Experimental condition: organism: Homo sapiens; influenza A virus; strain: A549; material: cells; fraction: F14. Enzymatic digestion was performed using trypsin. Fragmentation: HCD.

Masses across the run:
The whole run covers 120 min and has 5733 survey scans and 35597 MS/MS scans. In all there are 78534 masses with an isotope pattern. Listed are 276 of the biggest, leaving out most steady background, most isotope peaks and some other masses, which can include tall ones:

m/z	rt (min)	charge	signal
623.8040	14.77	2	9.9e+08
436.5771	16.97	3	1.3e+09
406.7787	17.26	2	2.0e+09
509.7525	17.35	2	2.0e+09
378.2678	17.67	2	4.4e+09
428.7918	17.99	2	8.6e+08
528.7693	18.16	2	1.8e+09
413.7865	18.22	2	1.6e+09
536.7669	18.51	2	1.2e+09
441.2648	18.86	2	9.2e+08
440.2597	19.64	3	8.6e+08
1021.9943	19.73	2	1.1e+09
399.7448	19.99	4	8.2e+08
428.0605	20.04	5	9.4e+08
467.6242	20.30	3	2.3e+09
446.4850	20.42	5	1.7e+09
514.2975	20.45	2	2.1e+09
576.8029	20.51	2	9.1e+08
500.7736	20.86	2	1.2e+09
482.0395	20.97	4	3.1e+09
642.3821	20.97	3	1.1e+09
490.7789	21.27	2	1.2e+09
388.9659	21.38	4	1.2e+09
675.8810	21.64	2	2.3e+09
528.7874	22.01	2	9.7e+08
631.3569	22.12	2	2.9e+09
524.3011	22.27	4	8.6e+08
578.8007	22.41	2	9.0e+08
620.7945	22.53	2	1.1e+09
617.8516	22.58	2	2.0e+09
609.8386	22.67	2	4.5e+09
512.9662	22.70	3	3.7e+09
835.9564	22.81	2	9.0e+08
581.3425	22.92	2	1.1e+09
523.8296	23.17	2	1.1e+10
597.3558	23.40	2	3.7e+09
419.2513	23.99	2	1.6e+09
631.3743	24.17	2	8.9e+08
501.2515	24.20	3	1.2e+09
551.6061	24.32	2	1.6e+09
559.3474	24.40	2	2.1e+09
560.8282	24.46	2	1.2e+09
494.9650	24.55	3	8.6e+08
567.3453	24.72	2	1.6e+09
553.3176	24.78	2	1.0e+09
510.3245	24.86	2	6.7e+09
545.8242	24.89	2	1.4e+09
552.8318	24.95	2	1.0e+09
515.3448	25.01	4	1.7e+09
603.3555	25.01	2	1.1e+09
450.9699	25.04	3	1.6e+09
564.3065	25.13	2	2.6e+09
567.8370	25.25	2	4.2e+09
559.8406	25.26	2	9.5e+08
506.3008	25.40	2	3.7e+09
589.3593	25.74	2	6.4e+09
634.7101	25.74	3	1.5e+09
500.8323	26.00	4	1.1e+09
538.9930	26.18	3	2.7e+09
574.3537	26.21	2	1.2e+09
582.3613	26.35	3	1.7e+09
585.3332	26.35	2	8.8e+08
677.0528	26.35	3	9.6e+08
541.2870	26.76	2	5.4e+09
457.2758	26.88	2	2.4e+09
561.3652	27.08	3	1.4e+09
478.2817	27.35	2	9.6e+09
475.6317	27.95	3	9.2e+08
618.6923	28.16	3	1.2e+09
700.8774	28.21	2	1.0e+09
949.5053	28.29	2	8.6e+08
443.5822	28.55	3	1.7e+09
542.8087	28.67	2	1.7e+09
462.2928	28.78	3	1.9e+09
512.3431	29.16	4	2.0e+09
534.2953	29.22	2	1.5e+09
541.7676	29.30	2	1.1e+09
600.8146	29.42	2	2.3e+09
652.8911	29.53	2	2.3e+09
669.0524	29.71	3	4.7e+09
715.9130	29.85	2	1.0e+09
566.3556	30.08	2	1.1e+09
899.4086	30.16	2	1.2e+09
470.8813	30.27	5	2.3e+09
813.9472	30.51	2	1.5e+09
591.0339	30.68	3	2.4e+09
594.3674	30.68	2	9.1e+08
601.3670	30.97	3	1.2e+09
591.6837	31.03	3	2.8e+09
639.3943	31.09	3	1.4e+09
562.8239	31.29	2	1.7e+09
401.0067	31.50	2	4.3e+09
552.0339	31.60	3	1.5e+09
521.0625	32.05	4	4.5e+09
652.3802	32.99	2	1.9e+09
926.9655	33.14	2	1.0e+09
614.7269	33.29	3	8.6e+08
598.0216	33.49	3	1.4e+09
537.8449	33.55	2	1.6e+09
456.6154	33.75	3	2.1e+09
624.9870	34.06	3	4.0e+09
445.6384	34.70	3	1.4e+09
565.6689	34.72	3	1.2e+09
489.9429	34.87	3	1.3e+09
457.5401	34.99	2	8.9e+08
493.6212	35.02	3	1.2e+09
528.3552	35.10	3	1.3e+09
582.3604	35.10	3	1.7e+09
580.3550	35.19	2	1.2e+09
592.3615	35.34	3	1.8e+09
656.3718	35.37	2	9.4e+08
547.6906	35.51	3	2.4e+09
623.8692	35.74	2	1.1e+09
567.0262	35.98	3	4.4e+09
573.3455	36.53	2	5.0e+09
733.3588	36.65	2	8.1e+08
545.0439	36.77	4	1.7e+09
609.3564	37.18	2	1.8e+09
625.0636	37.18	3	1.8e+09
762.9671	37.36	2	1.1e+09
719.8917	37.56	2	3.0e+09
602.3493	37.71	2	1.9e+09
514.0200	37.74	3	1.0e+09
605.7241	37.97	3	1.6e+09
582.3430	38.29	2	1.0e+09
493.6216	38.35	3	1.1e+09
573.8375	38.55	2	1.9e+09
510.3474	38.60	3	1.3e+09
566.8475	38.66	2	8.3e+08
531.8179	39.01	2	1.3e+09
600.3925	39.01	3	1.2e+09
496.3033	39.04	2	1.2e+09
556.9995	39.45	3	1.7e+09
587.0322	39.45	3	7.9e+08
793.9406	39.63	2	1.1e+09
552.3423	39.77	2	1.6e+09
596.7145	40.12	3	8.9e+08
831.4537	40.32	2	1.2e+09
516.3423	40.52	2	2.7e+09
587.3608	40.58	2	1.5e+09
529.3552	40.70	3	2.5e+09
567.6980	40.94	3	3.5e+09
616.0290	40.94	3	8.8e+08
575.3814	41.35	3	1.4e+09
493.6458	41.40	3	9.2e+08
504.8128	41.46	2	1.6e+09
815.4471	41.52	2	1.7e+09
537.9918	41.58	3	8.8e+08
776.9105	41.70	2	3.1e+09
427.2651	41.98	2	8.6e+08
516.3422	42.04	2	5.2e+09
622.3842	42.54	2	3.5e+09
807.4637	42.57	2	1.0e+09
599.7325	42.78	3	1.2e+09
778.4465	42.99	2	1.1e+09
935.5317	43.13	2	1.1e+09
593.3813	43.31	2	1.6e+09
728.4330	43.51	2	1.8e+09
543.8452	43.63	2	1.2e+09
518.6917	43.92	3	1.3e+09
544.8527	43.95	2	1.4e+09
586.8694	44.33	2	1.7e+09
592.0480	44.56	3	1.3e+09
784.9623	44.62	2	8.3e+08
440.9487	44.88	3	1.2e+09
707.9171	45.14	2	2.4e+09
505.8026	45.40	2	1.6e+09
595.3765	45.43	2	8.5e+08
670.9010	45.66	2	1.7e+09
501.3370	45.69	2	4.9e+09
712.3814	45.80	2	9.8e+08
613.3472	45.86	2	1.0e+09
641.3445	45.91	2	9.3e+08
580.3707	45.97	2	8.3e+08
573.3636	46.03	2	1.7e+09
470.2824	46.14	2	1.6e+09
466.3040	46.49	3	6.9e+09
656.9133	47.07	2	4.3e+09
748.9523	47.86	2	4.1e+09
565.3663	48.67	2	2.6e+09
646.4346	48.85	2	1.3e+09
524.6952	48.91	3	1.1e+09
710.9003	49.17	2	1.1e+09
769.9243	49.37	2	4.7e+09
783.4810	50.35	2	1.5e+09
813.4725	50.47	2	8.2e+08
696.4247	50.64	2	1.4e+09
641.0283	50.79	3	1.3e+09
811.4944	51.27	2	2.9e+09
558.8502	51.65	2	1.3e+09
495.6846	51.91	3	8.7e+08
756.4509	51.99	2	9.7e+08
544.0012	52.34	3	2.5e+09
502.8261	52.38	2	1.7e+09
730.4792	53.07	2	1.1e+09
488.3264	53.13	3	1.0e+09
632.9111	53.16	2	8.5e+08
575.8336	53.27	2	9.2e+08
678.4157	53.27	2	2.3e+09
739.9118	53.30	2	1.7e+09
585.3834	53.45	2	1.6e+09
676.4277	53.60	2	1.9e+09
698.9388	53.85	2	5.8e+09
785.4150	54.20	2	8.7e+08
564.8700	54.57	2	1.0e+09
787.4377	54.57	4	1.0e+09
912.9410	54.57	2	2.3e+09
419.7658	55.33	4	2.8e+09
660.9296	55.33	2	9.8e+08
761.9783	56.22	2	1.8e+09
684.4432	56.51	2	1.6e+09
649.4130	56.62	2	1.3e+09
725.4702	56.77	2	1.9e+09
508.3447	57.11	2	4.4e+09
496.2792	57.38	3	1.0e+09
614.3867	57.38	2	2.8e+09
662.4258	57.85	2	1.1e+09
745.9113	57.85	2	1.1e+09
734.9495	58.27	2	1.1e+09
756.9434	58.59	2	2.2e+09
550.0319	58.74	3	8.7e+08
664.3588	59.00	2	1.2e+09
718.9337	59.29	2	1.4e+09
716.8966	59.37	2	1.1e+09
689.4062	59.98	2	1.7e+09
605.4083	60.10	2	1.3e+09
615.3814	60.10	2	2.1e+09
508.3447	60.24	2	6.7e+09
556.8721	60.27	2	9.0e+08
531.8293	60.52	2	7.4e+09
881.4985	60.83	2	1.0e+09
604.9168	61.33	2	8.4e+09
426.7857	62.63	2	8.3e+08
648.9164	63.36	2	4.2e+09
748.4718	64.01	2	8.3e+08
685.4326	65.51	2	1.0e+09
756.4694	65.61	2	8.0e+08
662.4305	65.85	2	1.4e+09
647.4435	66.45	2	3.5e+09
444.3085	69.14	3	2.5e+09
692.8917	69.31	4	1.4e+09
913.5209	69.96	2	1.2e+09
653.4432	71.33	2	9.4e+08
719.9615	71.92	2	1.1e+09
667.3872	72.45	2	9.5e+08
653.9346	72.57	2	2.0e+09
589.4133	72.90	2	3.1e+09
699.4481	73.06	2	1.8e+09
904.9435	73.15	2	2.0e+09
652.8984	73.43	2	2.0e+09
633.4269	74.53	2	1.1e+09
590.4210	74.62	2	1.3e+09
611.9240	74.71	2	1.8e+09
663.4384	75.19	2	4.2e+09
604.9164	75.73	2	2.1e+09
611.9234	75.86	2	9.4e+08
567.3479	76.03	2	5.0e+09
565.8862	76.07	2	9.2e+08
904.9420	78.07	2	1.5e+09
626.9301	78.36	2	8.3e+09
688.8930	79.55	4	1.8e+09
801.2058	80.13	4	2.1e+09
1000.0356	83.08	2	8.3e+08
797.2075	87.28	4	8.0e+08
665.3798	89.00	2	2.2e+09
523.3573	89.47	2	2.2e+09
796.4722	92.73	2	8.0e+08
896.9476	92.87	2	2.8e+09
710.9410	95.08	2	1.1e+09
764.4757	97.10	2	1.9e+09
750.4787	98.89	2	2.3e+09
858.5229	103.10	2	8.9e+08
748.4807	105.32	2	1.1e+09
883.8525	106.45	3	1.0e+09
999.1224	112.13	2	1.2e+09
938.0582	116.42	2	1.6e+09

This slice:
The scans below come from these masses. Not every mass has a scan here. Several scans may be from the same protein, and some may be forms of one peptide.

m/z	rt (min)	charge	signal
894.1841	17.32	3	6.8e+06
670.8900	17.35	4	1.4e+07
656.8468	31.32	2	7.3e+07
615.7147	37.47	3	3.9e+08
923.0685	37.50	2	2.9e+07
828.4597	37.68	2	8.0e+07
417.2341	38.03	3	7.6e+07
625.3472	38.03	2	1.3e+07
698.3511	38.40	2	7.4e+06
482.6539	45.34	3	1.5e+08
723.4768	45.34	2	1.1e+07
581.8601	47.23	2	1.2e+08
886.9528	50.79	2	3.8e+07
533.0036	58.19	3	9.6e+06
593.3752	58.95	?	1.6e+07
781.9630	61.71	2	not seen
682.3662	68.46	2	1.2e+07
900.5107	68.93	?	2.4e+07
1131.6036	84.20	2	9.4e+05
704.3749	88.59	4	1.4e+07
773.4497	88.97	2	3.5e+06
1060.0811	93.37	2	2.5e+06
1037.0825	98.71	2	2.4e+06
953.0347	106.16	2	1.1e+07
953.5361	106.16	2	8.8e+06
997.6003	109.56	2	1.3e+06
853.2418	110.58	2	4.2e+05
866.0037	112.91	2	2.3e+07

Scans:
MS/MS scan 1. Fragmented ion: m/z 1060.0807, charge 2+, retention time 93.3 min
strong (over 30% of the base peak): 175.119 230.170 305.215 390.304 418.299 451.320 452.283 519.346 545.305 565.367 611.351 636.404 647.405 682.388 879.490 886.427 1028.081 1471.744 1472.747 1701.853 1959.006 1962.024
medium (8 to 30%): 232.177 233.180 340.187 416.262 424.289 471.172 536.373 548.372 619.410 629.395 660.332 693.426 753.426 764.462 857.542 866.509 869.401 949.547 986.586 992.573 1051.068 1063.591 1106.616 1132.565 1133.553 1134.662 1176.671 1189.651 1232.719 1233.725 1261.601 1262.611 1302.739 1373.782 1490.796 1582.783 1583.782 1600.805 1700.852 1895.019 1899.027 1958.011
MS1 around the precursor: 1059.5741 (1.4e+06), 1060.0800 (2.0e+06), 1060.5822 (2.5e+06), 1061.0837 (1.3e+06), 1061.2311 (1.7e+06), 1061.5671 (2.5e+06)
Fragment assignments: 175.119 is y1 | 416.262 is y3 | 545.305 is y4 | 660.332 is y5 | 886.427 is y7 | 1132.565 is y9 | 1261.601 is y10 | 1471.744 is y12 | 1700.852 is y14 | 418.299 is b1 | 519.346 is b2 | 647.405 is b3 | 857.542 is b5 | 986.586 is b6 | 1232.719 is b8 | 869.401 is y7-NH3 | 1582.783 is y13-NH3 | 629.395 is b3-H2O | 390.304 is a1 | 619.410 is a3 | 1051.068 is prec-NH3 2+ | 340.187 is int(PIE) | 471.172 is int(PEDE) | 305.215 is intact tag | 1233.725 is b8 iso1 | 1262.611 is y10 iso1 | 1472.747 is y12 iso1 | 1583.782 is y13-NH3 iso1 | 1701.853 is y14 iso1
Rank 1: [TMTpro]-LTQPIEFVPEDEIQR via the M+1 peak
Confidence: 99%
Lower-ranked matches: none close

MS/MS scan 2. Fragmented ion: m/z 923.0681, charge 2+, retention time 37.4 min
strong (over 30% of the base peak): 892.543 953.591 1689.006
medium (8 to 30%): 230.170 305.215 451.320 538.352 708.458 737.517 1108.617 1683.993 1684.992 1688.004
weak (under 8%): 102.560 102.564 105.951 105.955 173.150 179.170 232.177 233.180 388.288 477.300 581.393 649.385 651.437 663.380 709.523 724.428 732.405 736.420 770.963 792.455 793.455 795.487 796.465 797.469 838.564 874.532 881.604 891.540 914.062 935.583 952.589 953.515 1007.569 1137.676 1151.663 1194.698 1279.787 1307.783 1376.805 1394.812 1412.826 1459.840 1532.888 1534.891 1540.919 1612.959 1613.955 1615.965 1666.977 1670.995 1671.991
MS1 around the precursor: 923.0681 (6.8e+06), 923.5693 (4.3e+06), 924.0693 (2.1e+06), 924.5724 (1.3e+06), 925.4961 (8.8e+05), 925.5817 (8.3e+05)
Fragment assignments: 451.320 is y1 | 538.352 is y2 | 651.437 is y3 | 708.458 is y4 | 795.487 is y5 | 892.543 is y6 | 1007.569 is y7 | 1108.617 is y8 | 737.517 is b1 | 838.564 is b2 | 953.591 is b3 | 1137.676 is b5 | 1194.698 is b6 | 1307.783 is b7 | 1394.812 is b8 | 874.532 is y6-H2O | 935.583 is b3-H2O | 1376.805 is b8-H2O | 709.523 is a1 | 1279.787 is a7 | 914.062 is prec-H2O 2+ | 305.215 is intact tag
Rank 1: [TMTpro]-K[TMTpro]TDPSGLSK[TMTpro]
Confidence: 99%
Lower-ranked matches: none close

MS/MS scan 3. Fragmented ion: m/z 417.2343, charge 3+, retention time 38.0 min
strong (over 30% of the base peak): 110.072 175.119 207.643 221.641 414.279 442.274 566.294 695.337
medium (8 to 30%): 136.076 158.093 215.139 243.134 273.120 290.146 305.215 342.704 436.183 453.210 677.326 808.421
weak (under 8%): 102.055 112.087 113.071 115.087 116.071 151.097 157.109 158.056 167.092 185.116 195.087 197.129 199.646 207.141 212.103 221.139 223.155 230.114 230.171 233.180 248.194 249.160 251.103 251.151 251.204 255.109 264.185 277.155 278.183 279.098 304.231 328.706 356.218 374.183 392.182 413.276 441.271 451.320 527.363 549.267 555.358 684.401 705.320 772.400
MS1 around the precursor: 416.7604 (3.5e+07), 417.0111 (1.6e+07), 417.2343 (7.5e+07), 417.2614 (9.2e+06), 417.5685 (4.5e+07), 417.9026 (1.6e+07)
Fragment assignments: 175.119 is y1 | 290.146 is y2 | 453.210 is y3 | 566.294 is y4 | 695.337 is y5 | 808.421 is y6 | 442.274 is b1 | 221.641 is b1 2+ | 555.358 is b2 | 278.183 is b2 2+ | 684.401 is b3 | 342.704 is b3 2+ | 157.109 is y1-H2O | 158.093 is y1-NH3 | 273.120 is y2-NH3 | 436.183 is y3-NH3 | 549.267 is y4-NH3 | 677.326 is y5-H2O | 414.279 is a1 | 527.363 is a2 | 215.139 is int(LE-CO) | 243.134 is int(LE) | 249.160 is int(LY-CO) | 251.103 is int(YD-CO) | 277.155 is int(LY) | 279.098 is int(YD) | 356.218 is int(LEL) | 392.182 is int(LYD) | 102.055 is imm. E | 110.072 is imm. H | 112.087 is imm. R-NH3 | 136.076 is imm. Y | 305.215 is intact tag
Rank 1: [TMTpro]-HLELYDR
Confidence: 99%
Lower-ranked matches: none close

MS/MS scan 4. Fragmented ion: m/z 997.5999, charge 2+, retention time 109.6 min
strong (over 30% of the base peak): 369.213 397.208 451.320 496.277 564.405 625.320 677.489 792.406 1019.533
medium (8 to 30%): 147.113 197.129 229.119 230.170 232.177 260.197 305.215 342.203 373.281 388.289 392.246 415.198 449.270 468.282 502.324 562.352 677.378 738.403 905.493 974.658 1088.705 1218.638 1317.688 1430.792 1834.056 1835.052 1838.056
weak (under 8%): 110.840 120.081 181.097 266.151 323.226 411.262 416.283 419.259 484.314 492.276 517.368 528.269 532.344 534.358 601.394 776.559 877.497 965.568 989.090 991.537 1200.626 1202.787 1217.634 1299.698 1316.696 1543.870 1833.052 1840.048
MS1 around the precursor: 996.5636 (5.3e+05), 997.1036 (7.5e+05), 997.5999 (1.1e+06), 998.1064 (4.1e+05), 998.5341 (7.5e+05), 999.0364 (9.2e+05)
Fragment assignments: 451.320 is y1 | 564.405 is y2 | 677.489 is y3 | 776.559 is y4 | 974.658 is y6 | 1088.705 is y7 | 601.394 is y8 2+ | 392.246 is b1 | 449.270 is b2 | 562.352 is b3 | 677.378 is b4 | 792.406 is b5 | 905.493 is b6 | 1019.533 is b7 | 1217.634 is b9 | 1316.696 is b10 | 534.358 is a3 | 877.497 is a6 | 991.537 is a7 | 411.262 is int(PTVL) | 305.215 is intact tag | 1218.638 is b9 iso1 | 1317.688 is b10 iso1
Rank 1: [TMTpro]-SGLDDINPTVLLK[TMTpro] via the M+1 peak
Confidence: 99%
Lower-ranked matches: none close

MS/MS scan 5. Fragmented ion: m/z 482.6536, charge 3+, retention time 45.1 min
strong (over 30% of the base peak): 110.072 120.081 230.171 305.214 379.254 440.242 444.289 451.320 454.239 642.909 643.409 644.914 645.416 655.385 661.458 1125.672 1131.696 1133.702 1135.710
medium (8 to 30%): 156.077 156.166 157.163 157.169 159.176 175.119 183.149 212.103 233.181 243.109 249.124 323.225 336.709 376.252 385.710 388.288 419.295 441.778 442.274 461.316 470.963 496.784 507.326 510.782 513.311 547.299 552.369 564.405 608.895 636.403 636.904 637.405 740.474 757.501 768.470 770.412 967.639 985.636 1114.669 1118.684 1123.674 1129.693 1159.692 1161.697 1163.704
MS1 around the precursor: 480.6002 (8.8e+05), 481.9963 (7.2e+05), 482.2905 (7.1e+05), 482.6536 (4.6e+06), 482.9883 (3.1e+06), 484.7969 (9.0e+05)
Fragment assignments: 451.320 is y1 | 564.405 is y2 | 661.458 is y3 | 985.636 is y6 | 461.316 is b1 | 336.709 is b3 2+ | 441.778 is b5 2+ | 655.385 is b3-NH3 | 768.470 is b4-NH3 | 305.214 is intact tag
Rank 1: [TMTpro]-RPNLPLK[TMTpro]
Confidence: 98%
Lower-ranked matches: none close

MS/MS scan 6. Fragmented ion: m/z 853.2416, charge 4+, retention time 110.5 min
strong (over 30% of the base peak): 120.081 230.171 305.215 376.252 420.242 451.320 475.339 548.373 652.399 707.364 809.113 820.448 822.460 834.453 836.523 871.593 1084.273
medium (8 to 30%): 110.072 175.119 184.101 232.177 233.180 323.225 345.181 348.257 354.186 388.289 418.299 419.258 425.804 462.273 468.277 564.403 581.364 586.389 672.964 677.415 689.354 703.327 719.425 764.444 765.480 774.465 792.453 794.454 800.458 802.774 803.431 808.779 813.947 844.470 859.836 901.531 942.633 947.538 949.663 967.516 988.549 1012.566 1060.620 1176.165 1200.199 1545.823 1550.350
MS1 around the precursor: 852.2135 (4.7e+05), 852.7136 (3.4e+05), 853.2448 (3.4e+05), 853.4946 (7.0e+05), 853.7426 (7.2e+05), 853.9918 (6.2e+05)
Fragment assignments: no ion series assigned
Rank 1: unidentified
Several fragments fit a peptide of similar m/z: [TMTpro]-YLAIAPPIIK[TMTpro]/2 at m/z 854.06, with 451.320 is y1 | 564.403 is y2 | 581.364 is b2 | 652.399 is b3 | 765.480 is b4 | 836.523 is b5 | 871.593 is y5 | 942.633 is y6

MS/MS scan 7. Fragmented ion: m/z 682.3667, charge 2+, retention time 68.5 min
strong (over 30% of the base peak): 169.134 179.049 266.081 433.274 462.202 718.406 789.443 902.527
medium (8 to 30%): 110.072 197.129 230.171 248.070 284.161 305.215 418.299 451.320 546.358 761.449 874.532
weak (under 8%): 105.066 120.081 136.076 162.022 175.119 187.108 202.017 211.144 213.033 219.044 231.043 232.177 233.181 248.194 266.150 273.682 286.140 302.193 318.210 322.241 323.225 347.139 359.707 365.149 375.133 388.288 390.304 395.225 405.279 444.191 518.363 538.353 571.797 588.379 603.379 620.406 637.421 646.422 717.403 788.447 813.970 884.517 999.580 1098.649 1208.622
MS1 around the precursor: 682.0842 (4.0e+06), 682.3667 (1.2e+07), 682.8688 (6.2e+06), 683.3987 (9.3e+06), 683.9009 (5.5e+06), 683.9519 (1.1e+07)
Fragment assignments: 179.049 is y1 | 266.081 is y2 | 365.149 is y3 | 462.202 is y4 | 433.274 is b1 | 546.358 is b2 | 603.379 is b3 | 718.406 is b4 | 789.443 is b5 | 902.527 is b6 | 999.580 is b7 | 1098.649 is b8 | 248.070 is y2-H2O | 347.139 is y3-H2O | 444.191 is y4-H2O | 884.517 is b6-H2O | 405.279 is a1 | 518.363 is a2 | 761.449 is a5 | 874.532 is a6 | 169.134 is int(PV-CO) | 187.108 is int(VS) | 197.129 is int(PV) | 211.144 is int(LP) | 266.150 is int(PVS-H2O) | 284.161 is int(PVS) | 286.140 is int(IGD) | 305.215 is intact tag
Rank 1: [TMTpro]-QIGDALPVSC[Carbamidomethyl]
Confidence: 99%
Lower-ranked matches: none close

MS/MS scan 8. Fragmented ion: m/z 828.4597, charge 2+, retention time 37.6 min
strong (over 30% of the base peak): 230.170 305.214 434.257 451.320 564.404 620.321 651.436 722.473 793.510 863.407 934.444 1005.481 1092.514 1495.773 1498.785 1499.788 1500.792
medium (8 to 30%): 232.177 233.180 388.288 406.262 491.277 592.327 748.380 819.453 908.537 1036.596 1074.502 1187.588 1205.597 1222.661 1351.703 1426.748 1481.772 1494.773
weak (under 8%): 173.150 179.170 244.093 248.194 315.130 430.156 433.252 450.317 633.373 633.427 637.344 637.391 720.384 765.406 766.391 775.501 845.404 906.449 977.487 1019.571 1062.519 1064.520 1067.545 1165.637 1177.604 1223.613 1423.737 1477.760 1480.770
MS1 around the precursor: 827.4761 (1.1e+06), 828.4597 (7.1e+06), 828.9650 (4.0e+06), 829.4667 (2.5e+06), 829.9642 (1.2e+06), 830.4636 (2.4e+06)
Fragment assignments: 451.320 is y1 | 564.404 is y2 | 651.436 is y3 | 722.473 is y4 | 793.510 is y5 | 908.537 is y6 | 1036.596 is y7 | 1165.637 is y8 | 1222.661 is y9 | 434.257 is b1 | 491.277 is b2 | 620.321 is b3 | 748.380 is b4 | 863.407 is b5 | 934.444 is b6 | 1005.481 is b7 | 1092.514 is b8 | 1205.597 is b9 | 633.427 is y3-H2O | 775.501 is y5-H2O | 1019.571 is y7-NH3 | 845.404 is b5-H2O | 1074.502 is b8-H2O | 1187.588 is b9-H2O | 406.262 is a1 | 592.327 is a3 | 720.384 is a4 | 906.449 is a6 | 977.487 is a7 | 1064.520 is a8 | 1177.604 is a9 | 819.453 is prec-H2O 2+ | 244.093 is int(QD) | 315.130 is int(GEQ) | 430.156 is int(GEQD) | 305.214 is intact tag
Rank 1: [TMTpro]-EGEQDAASLK[TMTpro]
Confidence: 99%
Lower-ranked matches: none close

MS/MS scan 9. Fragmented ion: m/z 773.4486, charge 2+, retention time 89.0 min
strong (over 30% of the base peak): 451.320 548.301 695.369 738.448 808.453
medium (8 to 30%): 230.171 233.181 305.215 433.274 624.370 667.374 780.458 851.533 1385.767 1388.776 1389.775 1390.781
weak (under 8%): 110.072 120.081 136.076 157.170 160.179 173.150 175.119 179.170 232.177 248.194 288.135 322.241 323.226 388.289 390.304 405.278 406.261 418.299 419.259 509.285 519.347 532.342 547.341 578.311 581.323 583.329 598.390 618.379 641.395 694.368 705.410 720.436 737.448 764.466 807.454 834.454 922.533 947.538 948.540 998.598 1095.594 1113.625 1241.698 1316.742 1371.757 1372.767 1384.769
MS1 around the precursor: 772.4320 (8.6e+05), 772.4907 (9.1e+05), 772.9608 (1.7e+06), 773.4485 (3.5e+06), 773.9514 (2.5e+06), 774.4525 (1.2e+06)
Fragment assignments: 451.320 is y1 | 641.395 is y2 | 738.448 is y3 | 851.533 is y4 | 998.598 is y5 | 1113.625 is y6 | 433.274 is b1 | 548.301 is b2 | 695.369 is b3 | 808.453 is b4 | 624.370 is y2-NH3 | 720.436 is y3-H2O | 405.278 is a1 | 667.374 is a3 | 780.458 is a4 | 288.135 is int(PW[Trp->Kynurenin]) | 120.081 is imm. F | 305.215 is intact tag
Rank 1: [TMTpro]-QDFLPW[Trp->Kynurenin]K[TMTpro]
Confidence: 90%
Lower-ranked matches: none close

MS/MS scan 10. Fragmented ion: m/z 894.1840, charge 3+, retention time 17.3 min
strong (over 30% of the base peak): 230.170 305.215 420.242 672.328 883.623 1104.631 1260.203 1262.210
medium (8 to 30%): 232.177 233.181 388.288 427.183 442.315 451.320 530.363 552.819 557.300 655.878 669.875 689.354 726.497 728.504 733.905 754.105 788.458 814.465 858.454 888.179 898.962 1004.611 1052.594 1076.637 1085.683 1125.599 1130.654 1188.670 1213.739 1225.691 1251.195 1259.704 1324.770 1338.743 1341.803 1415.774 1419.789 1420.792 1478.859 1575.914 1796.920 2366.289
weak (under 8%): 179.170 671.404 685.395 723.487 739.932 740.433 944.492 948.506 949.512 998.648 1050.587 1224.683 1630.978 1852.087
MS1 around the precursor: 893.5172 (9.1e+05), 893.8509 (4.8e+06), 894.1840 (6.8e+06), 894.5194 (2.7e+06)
Fragment assignments: 451.320 is y1 | 883.623 is y2 | 442.315 is y2 2+ | 998.648 is y3 | 1085.683 is y4 | 1213.739 is y5 | 1341.803 is y6 | 671.404 is y6 2+ | 1478.859 is y7 | 739.932 is y7 2+ | 1575.914 is y8 | 788.458 is y8 2+ | 1004.611 is y9 2+ | 1130.654 is y11 2+ | 754.105 is y11 3+ | 420.242 is b1 | 557.300 is b2 | 672.328 is b3 | 1104.631 is b4 | 552.819 is b4 2+ | 1338.743 is b6 | 669.875 is b6 2+ | 733.905 is b7 2+ | 1796.920 is b10 | 898.962 is b10 2+ | 1324.770 is y6-NH3 | 1076.637 is a4 | 888.179 is prec-NH3 3+ | 530.363 is int(K[TMTpro]P) | 685.395 is int(HDK[TMTpro]) | 305.215 is intact tag | 740.433 is y7 2+ iso1
Rank 1: [TMTpro]-DHDK[TMTpro]PHQQSDK[TMTpro]K[TMTpro] via the M+1 peak
Confidence: 99%
Lower-ranked matches: none close

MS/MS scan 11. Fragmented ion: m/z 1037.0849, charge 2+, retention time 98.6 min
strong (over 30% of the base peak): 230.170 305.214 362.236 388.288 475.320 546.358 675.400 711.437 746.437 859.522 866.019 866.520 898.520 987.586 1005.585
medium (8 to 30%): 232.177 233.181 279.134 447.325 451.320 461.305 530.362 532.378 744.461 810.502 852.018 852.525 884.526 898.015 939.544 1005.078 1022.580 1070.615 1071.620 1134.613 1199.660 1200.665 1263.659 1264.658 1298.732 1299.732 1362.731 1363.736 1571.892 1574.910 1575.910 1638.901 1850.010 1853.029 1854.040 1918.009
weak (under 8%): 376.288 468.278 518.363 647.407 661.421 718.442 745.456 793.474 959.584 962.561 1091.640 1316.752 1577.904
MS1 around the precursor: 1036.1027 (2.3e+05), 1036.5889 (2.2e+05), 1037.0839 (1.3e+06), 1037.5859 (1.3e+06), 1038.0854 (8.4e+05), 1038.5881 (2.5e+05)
Fragment assignments: 279.134 is y2 | 711.437 is y3 | 810.502 is y4 | 939.544 is y5 | 362.236 is b1 | 475.320 is b2 | 546.358 is b3 | 675.400 is b4 | 746.437 is b5 | 859.522 is b6 | 987.586 is b7 | 1134.613 is b8 | 1263.659 is b9 | 1362.731 is b10 | 898.015 is b11 2+ | 793.474 is y4-NH3 | 1022.580 is y6-CH4SO | 1070.615 is b8-CH4SO | 1199.660 is b9-CH4SO | 1298.732 is b10-CH4SO | 447.325 is a2 | 518.363 is a3 | 647.407 is a4 | 718.442 is a5 | 959.584 is a7 | 1005.078 is prec-CH4SO 2+ | 661.421 is int(EVK[TMTpro]) | 305.214 is intact tag | 1200.665 is b9-CH4SO iso1 | 1264.658 is b9 iso1 | 1299.732 is b10-CH4SO iso1 | 1363.736 is b10 iso1
Rank 1: [TMTpro]-GLAEALQM[Oxidation]EVK[TMTpro]PY
Confidence: 99%
Lower-ranked matches: none close

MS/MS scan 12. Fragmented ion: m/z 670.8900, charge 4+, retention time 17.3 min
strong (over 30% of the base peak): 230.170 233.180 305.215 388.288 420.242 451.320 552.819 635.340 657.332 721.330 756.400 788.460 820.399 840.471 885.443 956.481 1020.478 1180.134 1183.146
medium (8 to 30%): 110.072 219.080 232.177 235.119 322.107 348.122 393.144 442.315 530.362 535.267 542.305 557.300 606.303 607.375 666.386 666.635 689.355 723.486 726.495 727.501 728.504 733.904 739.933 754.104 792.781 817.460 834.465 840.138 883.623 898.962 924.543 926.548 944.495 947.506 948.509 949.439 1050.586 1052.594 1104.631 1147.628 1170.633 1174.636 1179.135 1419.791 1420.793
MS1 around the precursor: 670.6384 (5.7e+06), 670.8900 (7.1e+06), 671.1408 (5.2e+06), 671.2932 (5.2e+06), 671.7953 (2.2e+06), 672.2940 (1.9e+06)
Fragment assignments: 451.320 is y1 | 883.623 is y2 | 442.315 is y2 2+ | 607.375 is y5 2+ | 739.933 is y7 2+ | 788.460 is y8 2+ | 754.104 is y11 3+ | 420.242 is b1 | 557.300 is b2 | 1104.631 is b4 | 552.819 is b4 2+ | 733.904 is b7 2+ | 898.962 is b10 2+ | 666.386 is prec-NH3 4+ | 110.072 is imm. H | 305.215 is intact tag | 666.635 is prec-NH3 4+ iso1
Rank 1: [TMTpro]-DHDK[TMTpro]PHQQSDK[TMTpro]K[TMTpro] via the M+1 peak
Confidence: 99%
Lower-ranked matches: none close

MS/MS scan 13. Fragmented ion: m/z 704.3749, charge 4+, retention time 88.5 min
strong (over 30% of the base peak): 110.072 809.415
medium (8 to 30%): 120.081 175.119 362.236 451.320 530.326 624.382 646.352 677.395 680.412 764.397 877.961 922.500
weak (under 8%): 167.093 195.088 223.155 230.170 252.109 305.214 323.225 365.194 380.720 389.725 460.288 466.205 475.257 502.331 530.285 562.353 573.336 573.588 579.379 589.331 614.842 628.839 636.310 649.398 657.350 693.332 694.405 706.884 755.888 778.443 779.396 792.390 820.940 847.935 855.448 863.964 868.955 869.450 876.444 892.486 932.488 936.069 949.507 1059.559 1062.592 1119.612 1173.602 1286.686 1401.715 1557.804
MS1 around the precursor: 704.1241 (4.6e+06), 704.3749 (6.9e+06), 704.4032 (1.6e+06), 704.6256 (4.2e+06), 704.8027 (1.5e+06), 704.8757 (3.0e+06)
Fragment assignments: 175.119 is y1 | 460.288 is y4 | 589.331 is y5 | 646.352 is y6 | 809.415 is y7 | 922.500 is y8 | 1059.559 is y9 | 530.285 is y9 2+ | 1173.602 is y10 | 1286.686 is y11 | 1401.715 is y12 | 1557.804 is y14 | 847.935 is y15 2+ | 876.444 is y16 2+ | 362.236 is b1 | 530.326 is b3 | 677.395 is b4 | 778.443 is b5 | 892.486 is b6 | 949.507 is b7 | 1062.592 is b8 | 1119.612 is b9 | 628.839 is b10 2+ | 657.350 is b11 2+ | 706.884 is b12 2+ | 764.397 is b13 2+ | 820.940 is b14 2+ | 877.961 is b15 2+ | 792.390 is y7-NH3 | 932.488 is b7-NH3 | 755.888 is b13-NH3 2+ | 868.955 is b15-H2O 2+ | 869.450 is b15-NH3 2+ | 502.331 is a3 | 649.398 is a4 | 167.093 is int(GH-CO) | 195.088 is int(GH) | 252.109 is int(NH) | 365.194 is int(LNH) | 110.072 is imm. H | 120.081 is imm. F | 305.214 is intact tag
Rank 1: [TMTpro]-GPAFTNGLGHGVDLNHIYGETLAR via the M+1 peak
Confidence: 99%
Lower-ranked matches: none close

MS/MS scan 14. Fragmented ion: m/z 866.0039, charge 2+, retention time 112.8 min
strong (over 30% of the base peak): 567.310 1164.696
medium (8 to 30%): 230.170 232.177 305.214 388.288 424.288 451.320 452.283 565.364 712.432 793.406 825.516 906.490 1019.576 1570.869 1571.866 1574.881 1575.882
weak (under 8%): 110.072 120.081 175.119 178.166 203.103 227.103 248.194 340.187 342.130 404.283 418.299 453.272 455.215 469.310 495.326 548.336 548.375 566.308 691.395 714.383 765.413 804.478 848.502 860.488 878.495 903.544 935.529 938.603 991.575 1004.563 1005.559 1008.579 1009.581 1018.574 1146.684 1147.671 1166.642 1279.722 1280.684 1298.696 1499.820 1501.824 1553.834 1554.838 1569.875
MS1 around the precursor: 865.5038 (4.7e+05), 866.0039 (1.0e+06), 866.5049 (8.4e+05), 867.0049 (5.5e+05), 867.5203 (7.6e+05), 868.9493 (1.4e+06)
Fragment assignments: 451.320 is y1 | 565.364 is y2 | 712.432 is y3 | 825.516 is y4 | 938.603 is y5 | 1164.696 is y7 | 1279.722 is y8 | 452.283 is b1 | 567.310 is b2 | 793.406 is b4 | 906.490 is b5 | 1019.576 is b6 | 1166.642 is b7 | 1280.684 is b8 | 548.336 is y2-NH3 | 1146.684 is y7-H2O | 1147.671 is y7-NH3 | 424.288 is a1 | 765.413 is a4 | 878.495 is a5 | 991.575 is a6 | 227.103 is int(PE) | 340.187 is int(PEL) | 342.130 is int(DPE) | 453.272 is int(PELL) | 455.215 is int(DPEL) | 714.383 is int(PELLFN) | 120.081 is imm. F | 305.214 is intact tag
Rank 1: [TMTpro]-FDPELLFNK[TMTpro]
Confidence: 99%
Lower-ranked matches: none close

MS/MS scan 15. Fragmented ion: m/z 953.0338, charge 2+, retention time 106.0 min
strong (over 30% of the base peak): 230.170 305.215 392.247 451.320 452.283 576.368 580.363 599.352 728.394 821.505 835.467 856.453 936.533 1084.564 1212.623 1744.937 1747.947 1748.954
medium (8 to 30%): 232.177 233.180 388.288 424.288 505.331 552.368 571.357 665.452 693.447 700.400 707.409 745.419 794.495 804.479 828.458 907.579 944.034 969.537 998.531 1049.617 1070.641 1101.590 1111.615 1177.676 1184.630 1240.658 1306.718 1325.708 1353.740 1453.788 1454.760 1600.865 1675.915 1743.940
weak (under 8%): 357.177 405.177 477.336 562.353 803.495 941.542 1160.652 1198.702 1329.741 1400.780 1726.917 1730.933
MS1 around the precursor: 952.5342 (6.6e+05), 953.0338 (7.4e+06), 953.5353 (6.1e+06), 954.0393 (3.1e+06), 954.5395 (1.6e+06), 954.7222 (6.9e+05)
Fragment assignments: 451.320 is y1 | 580.363 is y2 | 693.447 is y3 | 821.505 is y4 | 936.533 is y5 | 1049.617 is y6 | 1177.676 is y7 | 1306.718 is y8 | 1453.788 is y9 | 452.283 is b1 | 599.352 is b2 | 728.394 is b3 | 856.453 is b4 | 969.537 is b5 | 1084.564 is b6 | 1212.623 is b7 | 1325.708 is b8 | 1454.760 is b9 | 562.353 is y2-H2O | 803.495 is y4-H2O | 804.479 is y4-NH3 | 1160.652 is y7-NH3 | 424.288 is a1 | 571.357 is a2 | 700.400 is a3 | 828.458 is a4 | 941.542 is a5 | 1184.630 is a7 | 944.034 is prec-H2O 2+ | 357.177 is int(QLD) | 405.177 is int(FEQ) | 305.215 is intact tag
Rank 1: [TMTpro]-FFEQLDQIEK[TMTpro]
Confidence: 99%
Lower-ranked matches: none close
Likely interfering peptide: [TMTpro]-SIAMQYLELTK[TMTpro]/2 at m/z 953.06, with 505.331 is b2 | 552.368 is y2 | 576.368 is b3 | 665.452 is y3 | 707.409 is b4 | 794.495 is y4 | 835.467 is b5 | 907.579 is y5 | 998.531 is b6 | 1070.641 is y6 | 1111.615 is b7 | 1198.702 is y7 | 1240.658 is b8 | 1329.741 is y8 | 1353.740 is b9 | 1400.780 is y9

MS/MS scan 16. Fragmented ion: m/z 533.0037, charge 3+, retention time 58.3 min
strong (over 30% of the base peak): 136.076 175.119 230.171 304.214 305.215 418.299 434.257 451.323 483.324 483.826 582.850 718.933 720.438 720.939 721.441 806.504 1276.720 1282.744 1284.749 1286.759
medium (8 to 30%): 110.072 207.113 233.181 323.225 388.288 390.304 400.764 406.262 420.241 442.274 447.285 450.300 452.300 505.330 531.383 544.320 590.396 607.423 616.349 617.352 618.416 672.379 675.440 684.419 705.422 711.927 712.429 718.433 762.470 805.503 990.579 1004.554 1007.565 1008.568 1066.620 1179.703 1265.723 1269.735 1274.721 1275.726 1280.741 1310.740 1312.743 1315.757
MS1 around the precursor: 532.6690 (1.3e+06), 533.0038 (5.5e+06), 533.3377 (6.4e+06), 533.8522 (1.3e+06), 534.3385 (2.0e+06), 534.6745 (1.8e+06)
Fragment assignments: 451.323 is y1 | 607.423 is y2 | 304.214 is y2 2+ | 1066.620 is y7 | 1179.703 is y8 | 418.299 is b1 | 531.383 is b2 | 618.416 is b3 | 675.440 is b4 | 762.470 is b5 | 990.579 is b7 | 590.396 is y2-NH3 | 705.422 is y3-NH3 | 390.304 is a1 | 305.215 is intact tag
Rank 1: [TMTpro]-LLSGSLDRK[TMTpro]
Confidence: 99%
Lower-ranked matches: none close

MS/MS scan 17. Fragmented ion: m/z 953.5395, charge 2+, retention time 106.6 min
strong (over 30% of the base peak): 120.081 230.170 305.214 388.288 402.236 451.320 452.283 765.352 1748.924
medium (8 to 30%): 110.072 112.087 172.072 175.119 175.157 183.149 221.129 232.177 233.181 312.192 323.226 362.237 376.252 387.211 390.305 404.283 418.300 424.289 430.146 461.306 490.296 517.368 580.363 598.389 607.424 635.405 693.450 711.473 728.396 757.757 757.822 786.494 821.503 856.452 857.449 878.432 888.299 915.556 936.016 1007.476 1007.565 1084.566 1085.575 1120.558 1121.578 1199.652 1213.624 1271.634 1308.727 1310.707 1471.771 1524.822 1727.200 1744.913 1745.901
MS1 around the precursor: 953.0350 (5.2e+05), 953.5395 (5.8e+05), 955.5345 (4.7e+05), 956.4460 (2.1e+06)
Fragment assignments: 451.320 is y1 | 580.363 is y2 | 693.450 is y3 | 821.503 is y4 | 452.283 is b1 | 728.396 is b3 | 856.452 is b4 | 1084.566 is b6 | 424.289 is a1 | 120.081 is imm. F | 305.214 is intact tag | 857.449 is b4 iso1 | 1085.575 is b6 iso1
Rank 1: [TMTpro]-FFEQLDQIEK[TMTpro] via the M+1 peak
Confidence: 99%
Lower-ranked matches: none close

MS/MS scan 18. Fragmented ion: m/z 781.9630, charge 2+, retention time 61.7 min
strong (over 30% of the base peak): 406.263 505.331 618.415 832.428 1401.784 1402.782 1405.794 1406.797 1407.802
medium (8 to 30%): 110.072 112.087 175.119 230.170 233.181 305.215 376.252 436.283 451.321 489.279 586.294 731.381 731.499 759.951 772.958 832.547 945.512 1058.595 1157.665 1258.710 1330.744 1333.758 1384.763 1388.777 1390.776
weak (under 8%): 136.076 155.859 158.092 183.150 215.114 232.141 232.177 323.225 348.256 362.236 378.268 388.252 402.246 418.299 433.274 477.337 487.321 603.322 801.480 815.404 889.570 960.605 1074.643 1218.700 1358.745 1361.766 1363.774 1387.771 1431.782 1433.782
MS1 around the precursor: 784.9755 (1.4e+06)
Fragment assignments: 175.119 is y1 | 232.141 is y2 | 402.246 is y4 | 489.279 is y5 | 603.322 is y6 | 731.381 is y8 | 832.428 is y9 | 945.512 is y10 | 1058.595 is y11 | 1157.665 is y12 | 406.263 is b1 | 505.331 is b2 | 618.415 is b3 | 731.499 is b4 | 832.547 is b5 | 889.570 is b6 | 960.605 is b7 | 1074.643 is b8 | 1218.700 is b10 | 158.092 is y1-NH3 | 215.114 is y2-NH3 | 586.294 is y6-NH3 | 815.404 is y9-NH3 | 487.321 is b2-H2O | 378.268 is a1 | 477.337 is a2 | 772.958 is prec-H2O 2+ | 112.087 is imm. R-NH3 | 305.215 is intact tag
Rank 1: [TMTpro]-TVLITGANSGLGR
Confidence: 99%
Lower-ranked matches: none close

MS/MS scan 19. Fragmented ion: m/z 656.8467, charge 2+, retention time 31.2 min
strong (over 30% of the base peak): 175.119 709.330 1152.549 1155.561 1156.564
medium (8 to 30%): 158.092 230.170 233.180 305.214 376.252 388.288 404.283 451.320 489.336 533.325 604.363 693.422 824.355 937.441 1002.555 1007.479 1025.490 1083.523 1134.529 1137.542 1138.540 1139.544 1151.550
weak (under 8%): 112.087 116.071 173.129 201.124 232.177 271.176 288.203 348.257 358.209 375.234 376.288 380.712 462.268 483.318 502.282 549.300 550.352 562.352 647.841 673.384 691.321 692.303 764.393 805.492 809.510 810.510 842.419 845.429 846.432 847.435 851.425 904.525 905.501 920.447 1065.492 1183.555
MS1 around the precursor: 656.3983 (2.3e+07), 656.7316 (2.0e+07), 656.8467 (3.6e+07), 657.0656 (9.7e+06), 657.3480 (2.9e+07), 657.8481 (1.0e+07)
Fragment assignments: 175.119 is y1 | 288.203 is y2 | 375.234 is y3 | 462.268 is y4 | 549.300 is y5 | 709.330 is y6 | 824.355 is y7 | 937.441 is y8 | 376.252 is b1 | 489.336 is b2 | 604.363 is b3 | 764.393 is b4 | 851.425 is b5 | 1025.490 is b7 | 158.092 is y1-NH3 | 271.176 is y2-NH3 | 358.209 is y3-NH3 | 691.321 is y6-H2O | 692.303 is y6-NH3 | 920.447 is b6-H2O | 1007.479 is b7-H2O | 348.257 is a1 | 647.841 is prec-H2O 2+ | 112.087 is imm. R-NH3 | 305.214 is intact tag
Rank 1: [TMTpro]-ALDC[Carbamidomethyl]SSSIR
Confidence: 99%
Lower-ranked matches: none close

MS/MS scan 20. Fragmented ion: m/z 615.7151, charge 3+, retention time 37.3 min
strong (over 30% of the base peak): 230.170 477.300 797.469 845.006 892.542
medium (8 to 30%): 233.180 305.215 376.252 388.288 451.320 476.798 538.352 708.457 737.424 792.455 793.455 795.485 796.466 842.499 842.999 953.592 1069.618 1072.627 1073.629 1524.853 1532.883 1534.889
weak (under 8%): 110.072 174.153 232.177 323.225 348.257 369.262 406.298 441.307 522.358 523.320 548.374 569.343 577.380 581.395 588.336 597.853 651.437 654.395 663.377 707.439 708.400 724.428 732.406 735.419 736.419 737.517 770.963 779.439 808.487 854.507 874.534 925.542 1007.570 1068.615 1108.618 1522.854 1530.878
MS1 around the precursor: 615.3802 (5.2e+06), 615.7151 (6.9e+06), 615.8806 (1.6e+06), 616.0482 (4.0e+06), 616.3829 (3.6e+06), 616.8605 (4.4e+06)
The same neutral mass as scan 2, in a different charge state and at about the same time. Recurring here: that scan's y1, y2, y3, y4, y5, y6, y7 and y8.
Fragment assignments: 451.320 is y1 | 538.352 is y2 | 651.437 is y3 | 708.457 is y4 | 795.485 is y5 | 892.542 is y6 | 1007.570 is y7 | 1108.618 is y8 | 737.517 is b1 | 369.262 is b1 2+ | 953.592 is b3 | 477.300 is b3 2+ | 569.343 is b5 2+ | 597.853 is b6 2+ | 654.395 is b7 2+ | 874.534 is y6-H2O | 305.215 is intact tag
Rank 1: [TMTpro]-K[TMTpro]TDPSGLSK[TMTpro]
Confidence: 99%
Lower-ranked matches: none close

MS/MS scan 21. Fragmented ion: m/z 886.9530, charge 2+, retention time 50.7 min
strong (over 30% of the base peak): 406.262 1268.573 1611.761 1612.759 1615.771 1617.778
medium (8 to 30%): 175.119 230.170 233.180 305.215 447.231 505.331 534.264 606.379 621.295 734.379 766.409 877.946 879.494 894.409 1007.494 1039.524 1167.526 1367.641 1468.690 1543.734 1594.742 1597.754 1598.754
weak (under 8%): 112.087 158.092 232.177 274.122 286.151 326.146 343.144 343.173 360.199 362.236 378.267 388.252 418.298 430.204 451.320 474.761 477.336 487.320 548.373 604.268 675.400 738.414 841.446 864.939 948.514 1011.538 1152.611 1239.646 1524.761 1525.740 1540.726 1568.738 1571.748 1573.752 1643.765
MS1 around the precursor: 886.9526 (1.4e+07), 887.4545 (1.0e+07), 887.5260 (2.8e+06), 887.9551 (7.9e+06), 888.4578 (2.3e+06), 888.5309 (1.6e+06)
Fragment assignments: 175.119 is y1 | 360.199 is y3 | 447.231 is y4 | 534.264 is y5 | 621.295 is y6 | 734.379 is y7 | 894.409 is y8 | 1007.494 is y9 | 1167.526 is y10 | 1268.573 is y11 | 1367.641 is y12 | 406.262 is b1 | 505.331 is b2 | 606.379 is b3 | 766.409 is b4 | 879.494 is b5 | 1039.524 is b6 | 1152.611 is b7 | 1239.646 is b8 | 158.092 is y1-NH3 | 286.151 is y2-NH3 | 343.173 is y3-NH3 | 430.204 is y4-NH3 | 604.268 is y6-NH3 | 487.320 is b2-H2O | 378.267 is a1 | 477.336 is a2 | 738.414 is a4 | 877.946 is prec-H2O 2+ | 274.122 is int(C[Carbamidomethyl]L) | 112.087 is imm. R-NH3 | 305.215 is intact tag
Rank 1: [TMTpro]-TVTC[Carbamidomethyl]LC[Carbamidomethyl]LSSSGQR
Confidence: 99%
Lower-ranked matches: none close

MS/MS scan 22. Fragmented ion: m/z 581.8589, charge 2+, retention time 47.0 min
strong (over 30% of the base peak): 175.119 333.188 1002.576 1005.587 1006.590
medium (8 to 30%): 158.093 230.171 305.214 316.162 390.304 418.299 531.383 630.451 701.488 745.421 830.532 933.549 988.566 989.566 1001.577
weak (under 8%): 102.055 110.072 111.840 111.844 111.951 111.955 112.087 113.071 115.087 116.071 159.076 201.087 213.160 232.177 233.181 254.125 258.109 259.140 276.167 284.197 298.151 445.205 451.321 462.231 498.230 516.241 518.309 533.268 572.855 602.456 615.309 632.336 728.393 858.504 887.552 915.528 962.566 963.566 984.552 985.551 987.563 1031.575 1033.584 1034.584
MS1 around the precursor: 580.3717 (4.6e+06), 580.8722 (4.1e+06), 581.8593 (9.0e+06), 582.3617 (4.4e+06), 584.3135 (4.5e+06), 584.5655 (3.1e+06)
Fragment assignments: 175.119 is y1 | 276.167 is y2 | 333.188 is y3 | 462.231 is y4 | 533.268 is y5 | 632.336 is y6 | 745.421 is y7 | 418.299 is b1 | 531.383 is b2 | 630.451 is b3 | 701.488 is b4 | 830.532 is b5 | 887.552 is b6 | 158.093 is y1-NH3 | 259.140 is y2-NH3 | 316.162 is y3-NH3 | 445.205 is y4-NH3 | 516.241 is y5-NH3 | 615.309 is y6-NH3 | 728.393 is y7-NH3 | 390.304 is a1 | 602.456 is a3 | 572.855 is prec-H2O 2+ | 159.076 is int(GT) | 201.087 is int(AE) | 213.160 is int(LV) | 258.109 is int(AEG) | 284.197 is int(LVA) | 102.055 is imm. E | 112.087 is imm. R-NH3 | 305.214 is intact tag
Rank 1: [TMTpro]-ILVAEGTR
Confidence: 99%
Lower-ranked matches: none close

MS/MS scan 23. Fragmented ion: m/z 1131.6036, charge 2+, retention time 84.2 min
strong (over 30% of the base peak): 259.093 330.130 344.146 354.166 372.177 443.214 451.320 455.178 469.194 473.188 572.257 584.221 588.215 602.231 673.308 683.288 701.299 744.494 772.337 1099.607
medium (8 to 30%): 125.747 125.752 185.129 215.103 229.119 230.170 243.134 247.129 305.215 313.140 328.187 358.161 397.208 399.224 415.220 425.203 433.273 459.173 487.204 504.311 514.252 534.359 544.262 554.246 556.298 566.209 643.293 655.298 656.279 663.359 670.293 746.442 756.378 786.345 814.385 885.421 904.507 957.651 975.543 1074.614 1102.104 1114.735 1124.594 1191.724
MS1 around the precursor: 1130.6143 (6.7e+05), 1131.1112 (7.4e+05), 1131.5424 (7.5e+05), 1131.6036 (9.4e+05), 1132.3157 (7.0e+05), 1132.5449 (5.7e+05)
Fragment assignments: 451.320 is y1 | 663.359 is b3 | 904.507 is b5 | 975.543 is b6 | 1074.614 is b7 | 1124.594 is y7-CH4SO | 1099.607 is prec-CH4SO 2+ | 305.215 is intact tag
Rank 1: [TMTpro]-TEQLQAVLC[Carbamidomethyl]STM[Oxidation]EK[TMTpro]
Confidence: 90%
Lower-ranked matches: none close

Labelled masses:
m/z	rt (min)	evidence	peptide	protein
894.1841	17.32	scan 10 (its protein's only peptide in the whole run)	[TMTpro]-DHDK[TMTpro]PHQQSDK[TMTpro]K[TMTpro] via the M+1 peak	ZC3H4 (rests on one peptide)
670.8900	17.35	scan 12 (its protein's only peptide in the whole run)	[TMTpro]-DHDK[TMTpro]PHQQSDK[TMTpro]K[TMTpro] via the M+1 peak	ZC3H4 (rests on one peptide)
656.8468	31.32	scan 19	[TMTpro]-ALDC[Carbamidomethyl]SSSIR	MTA2
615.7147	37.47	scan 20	[TMTpro]-K[TMTpro]TDPSGLSK[TMTpro]	ALCAM
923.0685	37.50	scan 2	[TMTpro]-K[TMTpro]TDPSGLSK[TMTpro]	ALCAM
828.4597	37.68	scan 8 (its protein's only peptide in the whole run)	[TMTpro]-EGEQDAASLK[TMTpro]	ZC3H4 (rests on one peptide)
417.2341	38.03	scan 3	[TMTpro]-HLELYDR	UTP15
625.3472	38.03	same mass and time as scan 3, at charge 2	[TMTpro]-HLELYDR	UTP15
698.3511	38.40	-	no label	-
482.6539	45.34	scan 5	[TMTpro]-RPNLPLK[TMTpro]	MTA2
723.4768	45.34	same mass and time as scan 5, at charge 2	[TMTpro]-RPNLPLK[TMTpro]	MTA2
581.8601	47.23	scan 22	[TMTpro]-ILVAEGTR	DLAT
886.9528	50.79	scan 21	[TMTpro]-TVTC[Carbamidomethyl]LC[Carbamidomethyl]LSSSGQR	UTP15
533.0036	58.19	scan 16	[TMTpro]-LLSGSLDRK[TMTpro]	UTP15
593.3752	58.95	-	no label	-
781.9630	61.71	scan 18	[TMTpro]-TVLITGANSGLGR	RDH14
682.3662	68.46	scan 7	[TMTpro]-QIGDALPVSC[Carbamidomethyl]	ALCAM
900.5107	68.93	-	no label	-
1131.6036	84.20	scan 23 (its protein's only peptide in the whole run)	[TMTpro]-TEQLQAVLC[Carbamidomethyl]STM[Oxidation]EK[TMTpro]	WDR18 (rests on one peptide)
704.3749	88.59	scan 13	[TMTpro]-GPAFTNGLGHGVDLNHIYGETLAR via the M+1 peak	PTGS2
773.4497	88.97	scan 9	[TMTpro]-QDFLPW[Trp->Kynurenin]K[TMTpro]	MTA2 (or a close relative)
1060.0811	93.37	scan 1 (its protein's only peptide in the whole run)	[TMTpro]-LTQPIEFVPEDEIQR via the M+1 peak	RBM41 (rests on one peptide)
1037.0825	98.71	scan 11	[TMTpro]-GLAEALQM[Oxidation]EVK[TMTpro]PY	KDSR
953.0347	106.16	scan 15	[TMTpro]-FFEQLDQIEK[TMTpro]	TAF4
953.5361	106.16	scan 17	[TMTpro]-FFEQLDQIEK[TMTpro] via the M+1 peak	TAF4
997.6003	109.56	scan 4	[TMTpro]-SGLDDINPTVLLK[TMTpro] via the M+1 peak	PTGS2
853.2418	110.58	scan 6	no label	-
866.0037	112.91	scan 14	[TMTpro]-FDPELLFNK[TMTpro]	PTGS2

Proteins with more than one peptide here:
- Scans 2, 7 and 20: 2 peptides of CD166 antigen (ALCAM, Q13740). These scans cover residues 345-354 and 423-431 of its 583 residues.
- Scans 3, 16 and 21: 3 peptides of U3 small nucleolar RNA-associated protein 15 homolog (UTP15, Q8TED0). These scans cover residues 250-271 and 360-366 of its 518 residues.
- Scans 4, 13 and 14: 3 peptides of Prostaglandin G/H synthase 2 (PTGS2, P35354). These scans cover residues 203-226, 347-355 and 586-598 of its 604 residues.
- Scans 5, 9 and 19: 3 peptides of Metastasis-associated protein MTA2 (MTA2, O94776). These scans cover residues 206-214, 292-298 and 631-637 of its 668 residues. 1 of the peptides could also come from a close relative.
- Scans 8, 10 and 12: 2 peptides of Zinc finger CCCH domain-containing protein 4 (ZC3H4, Q9UPT8). These scans cover residues 380-391 and 1279-1288 of its 1303 residues.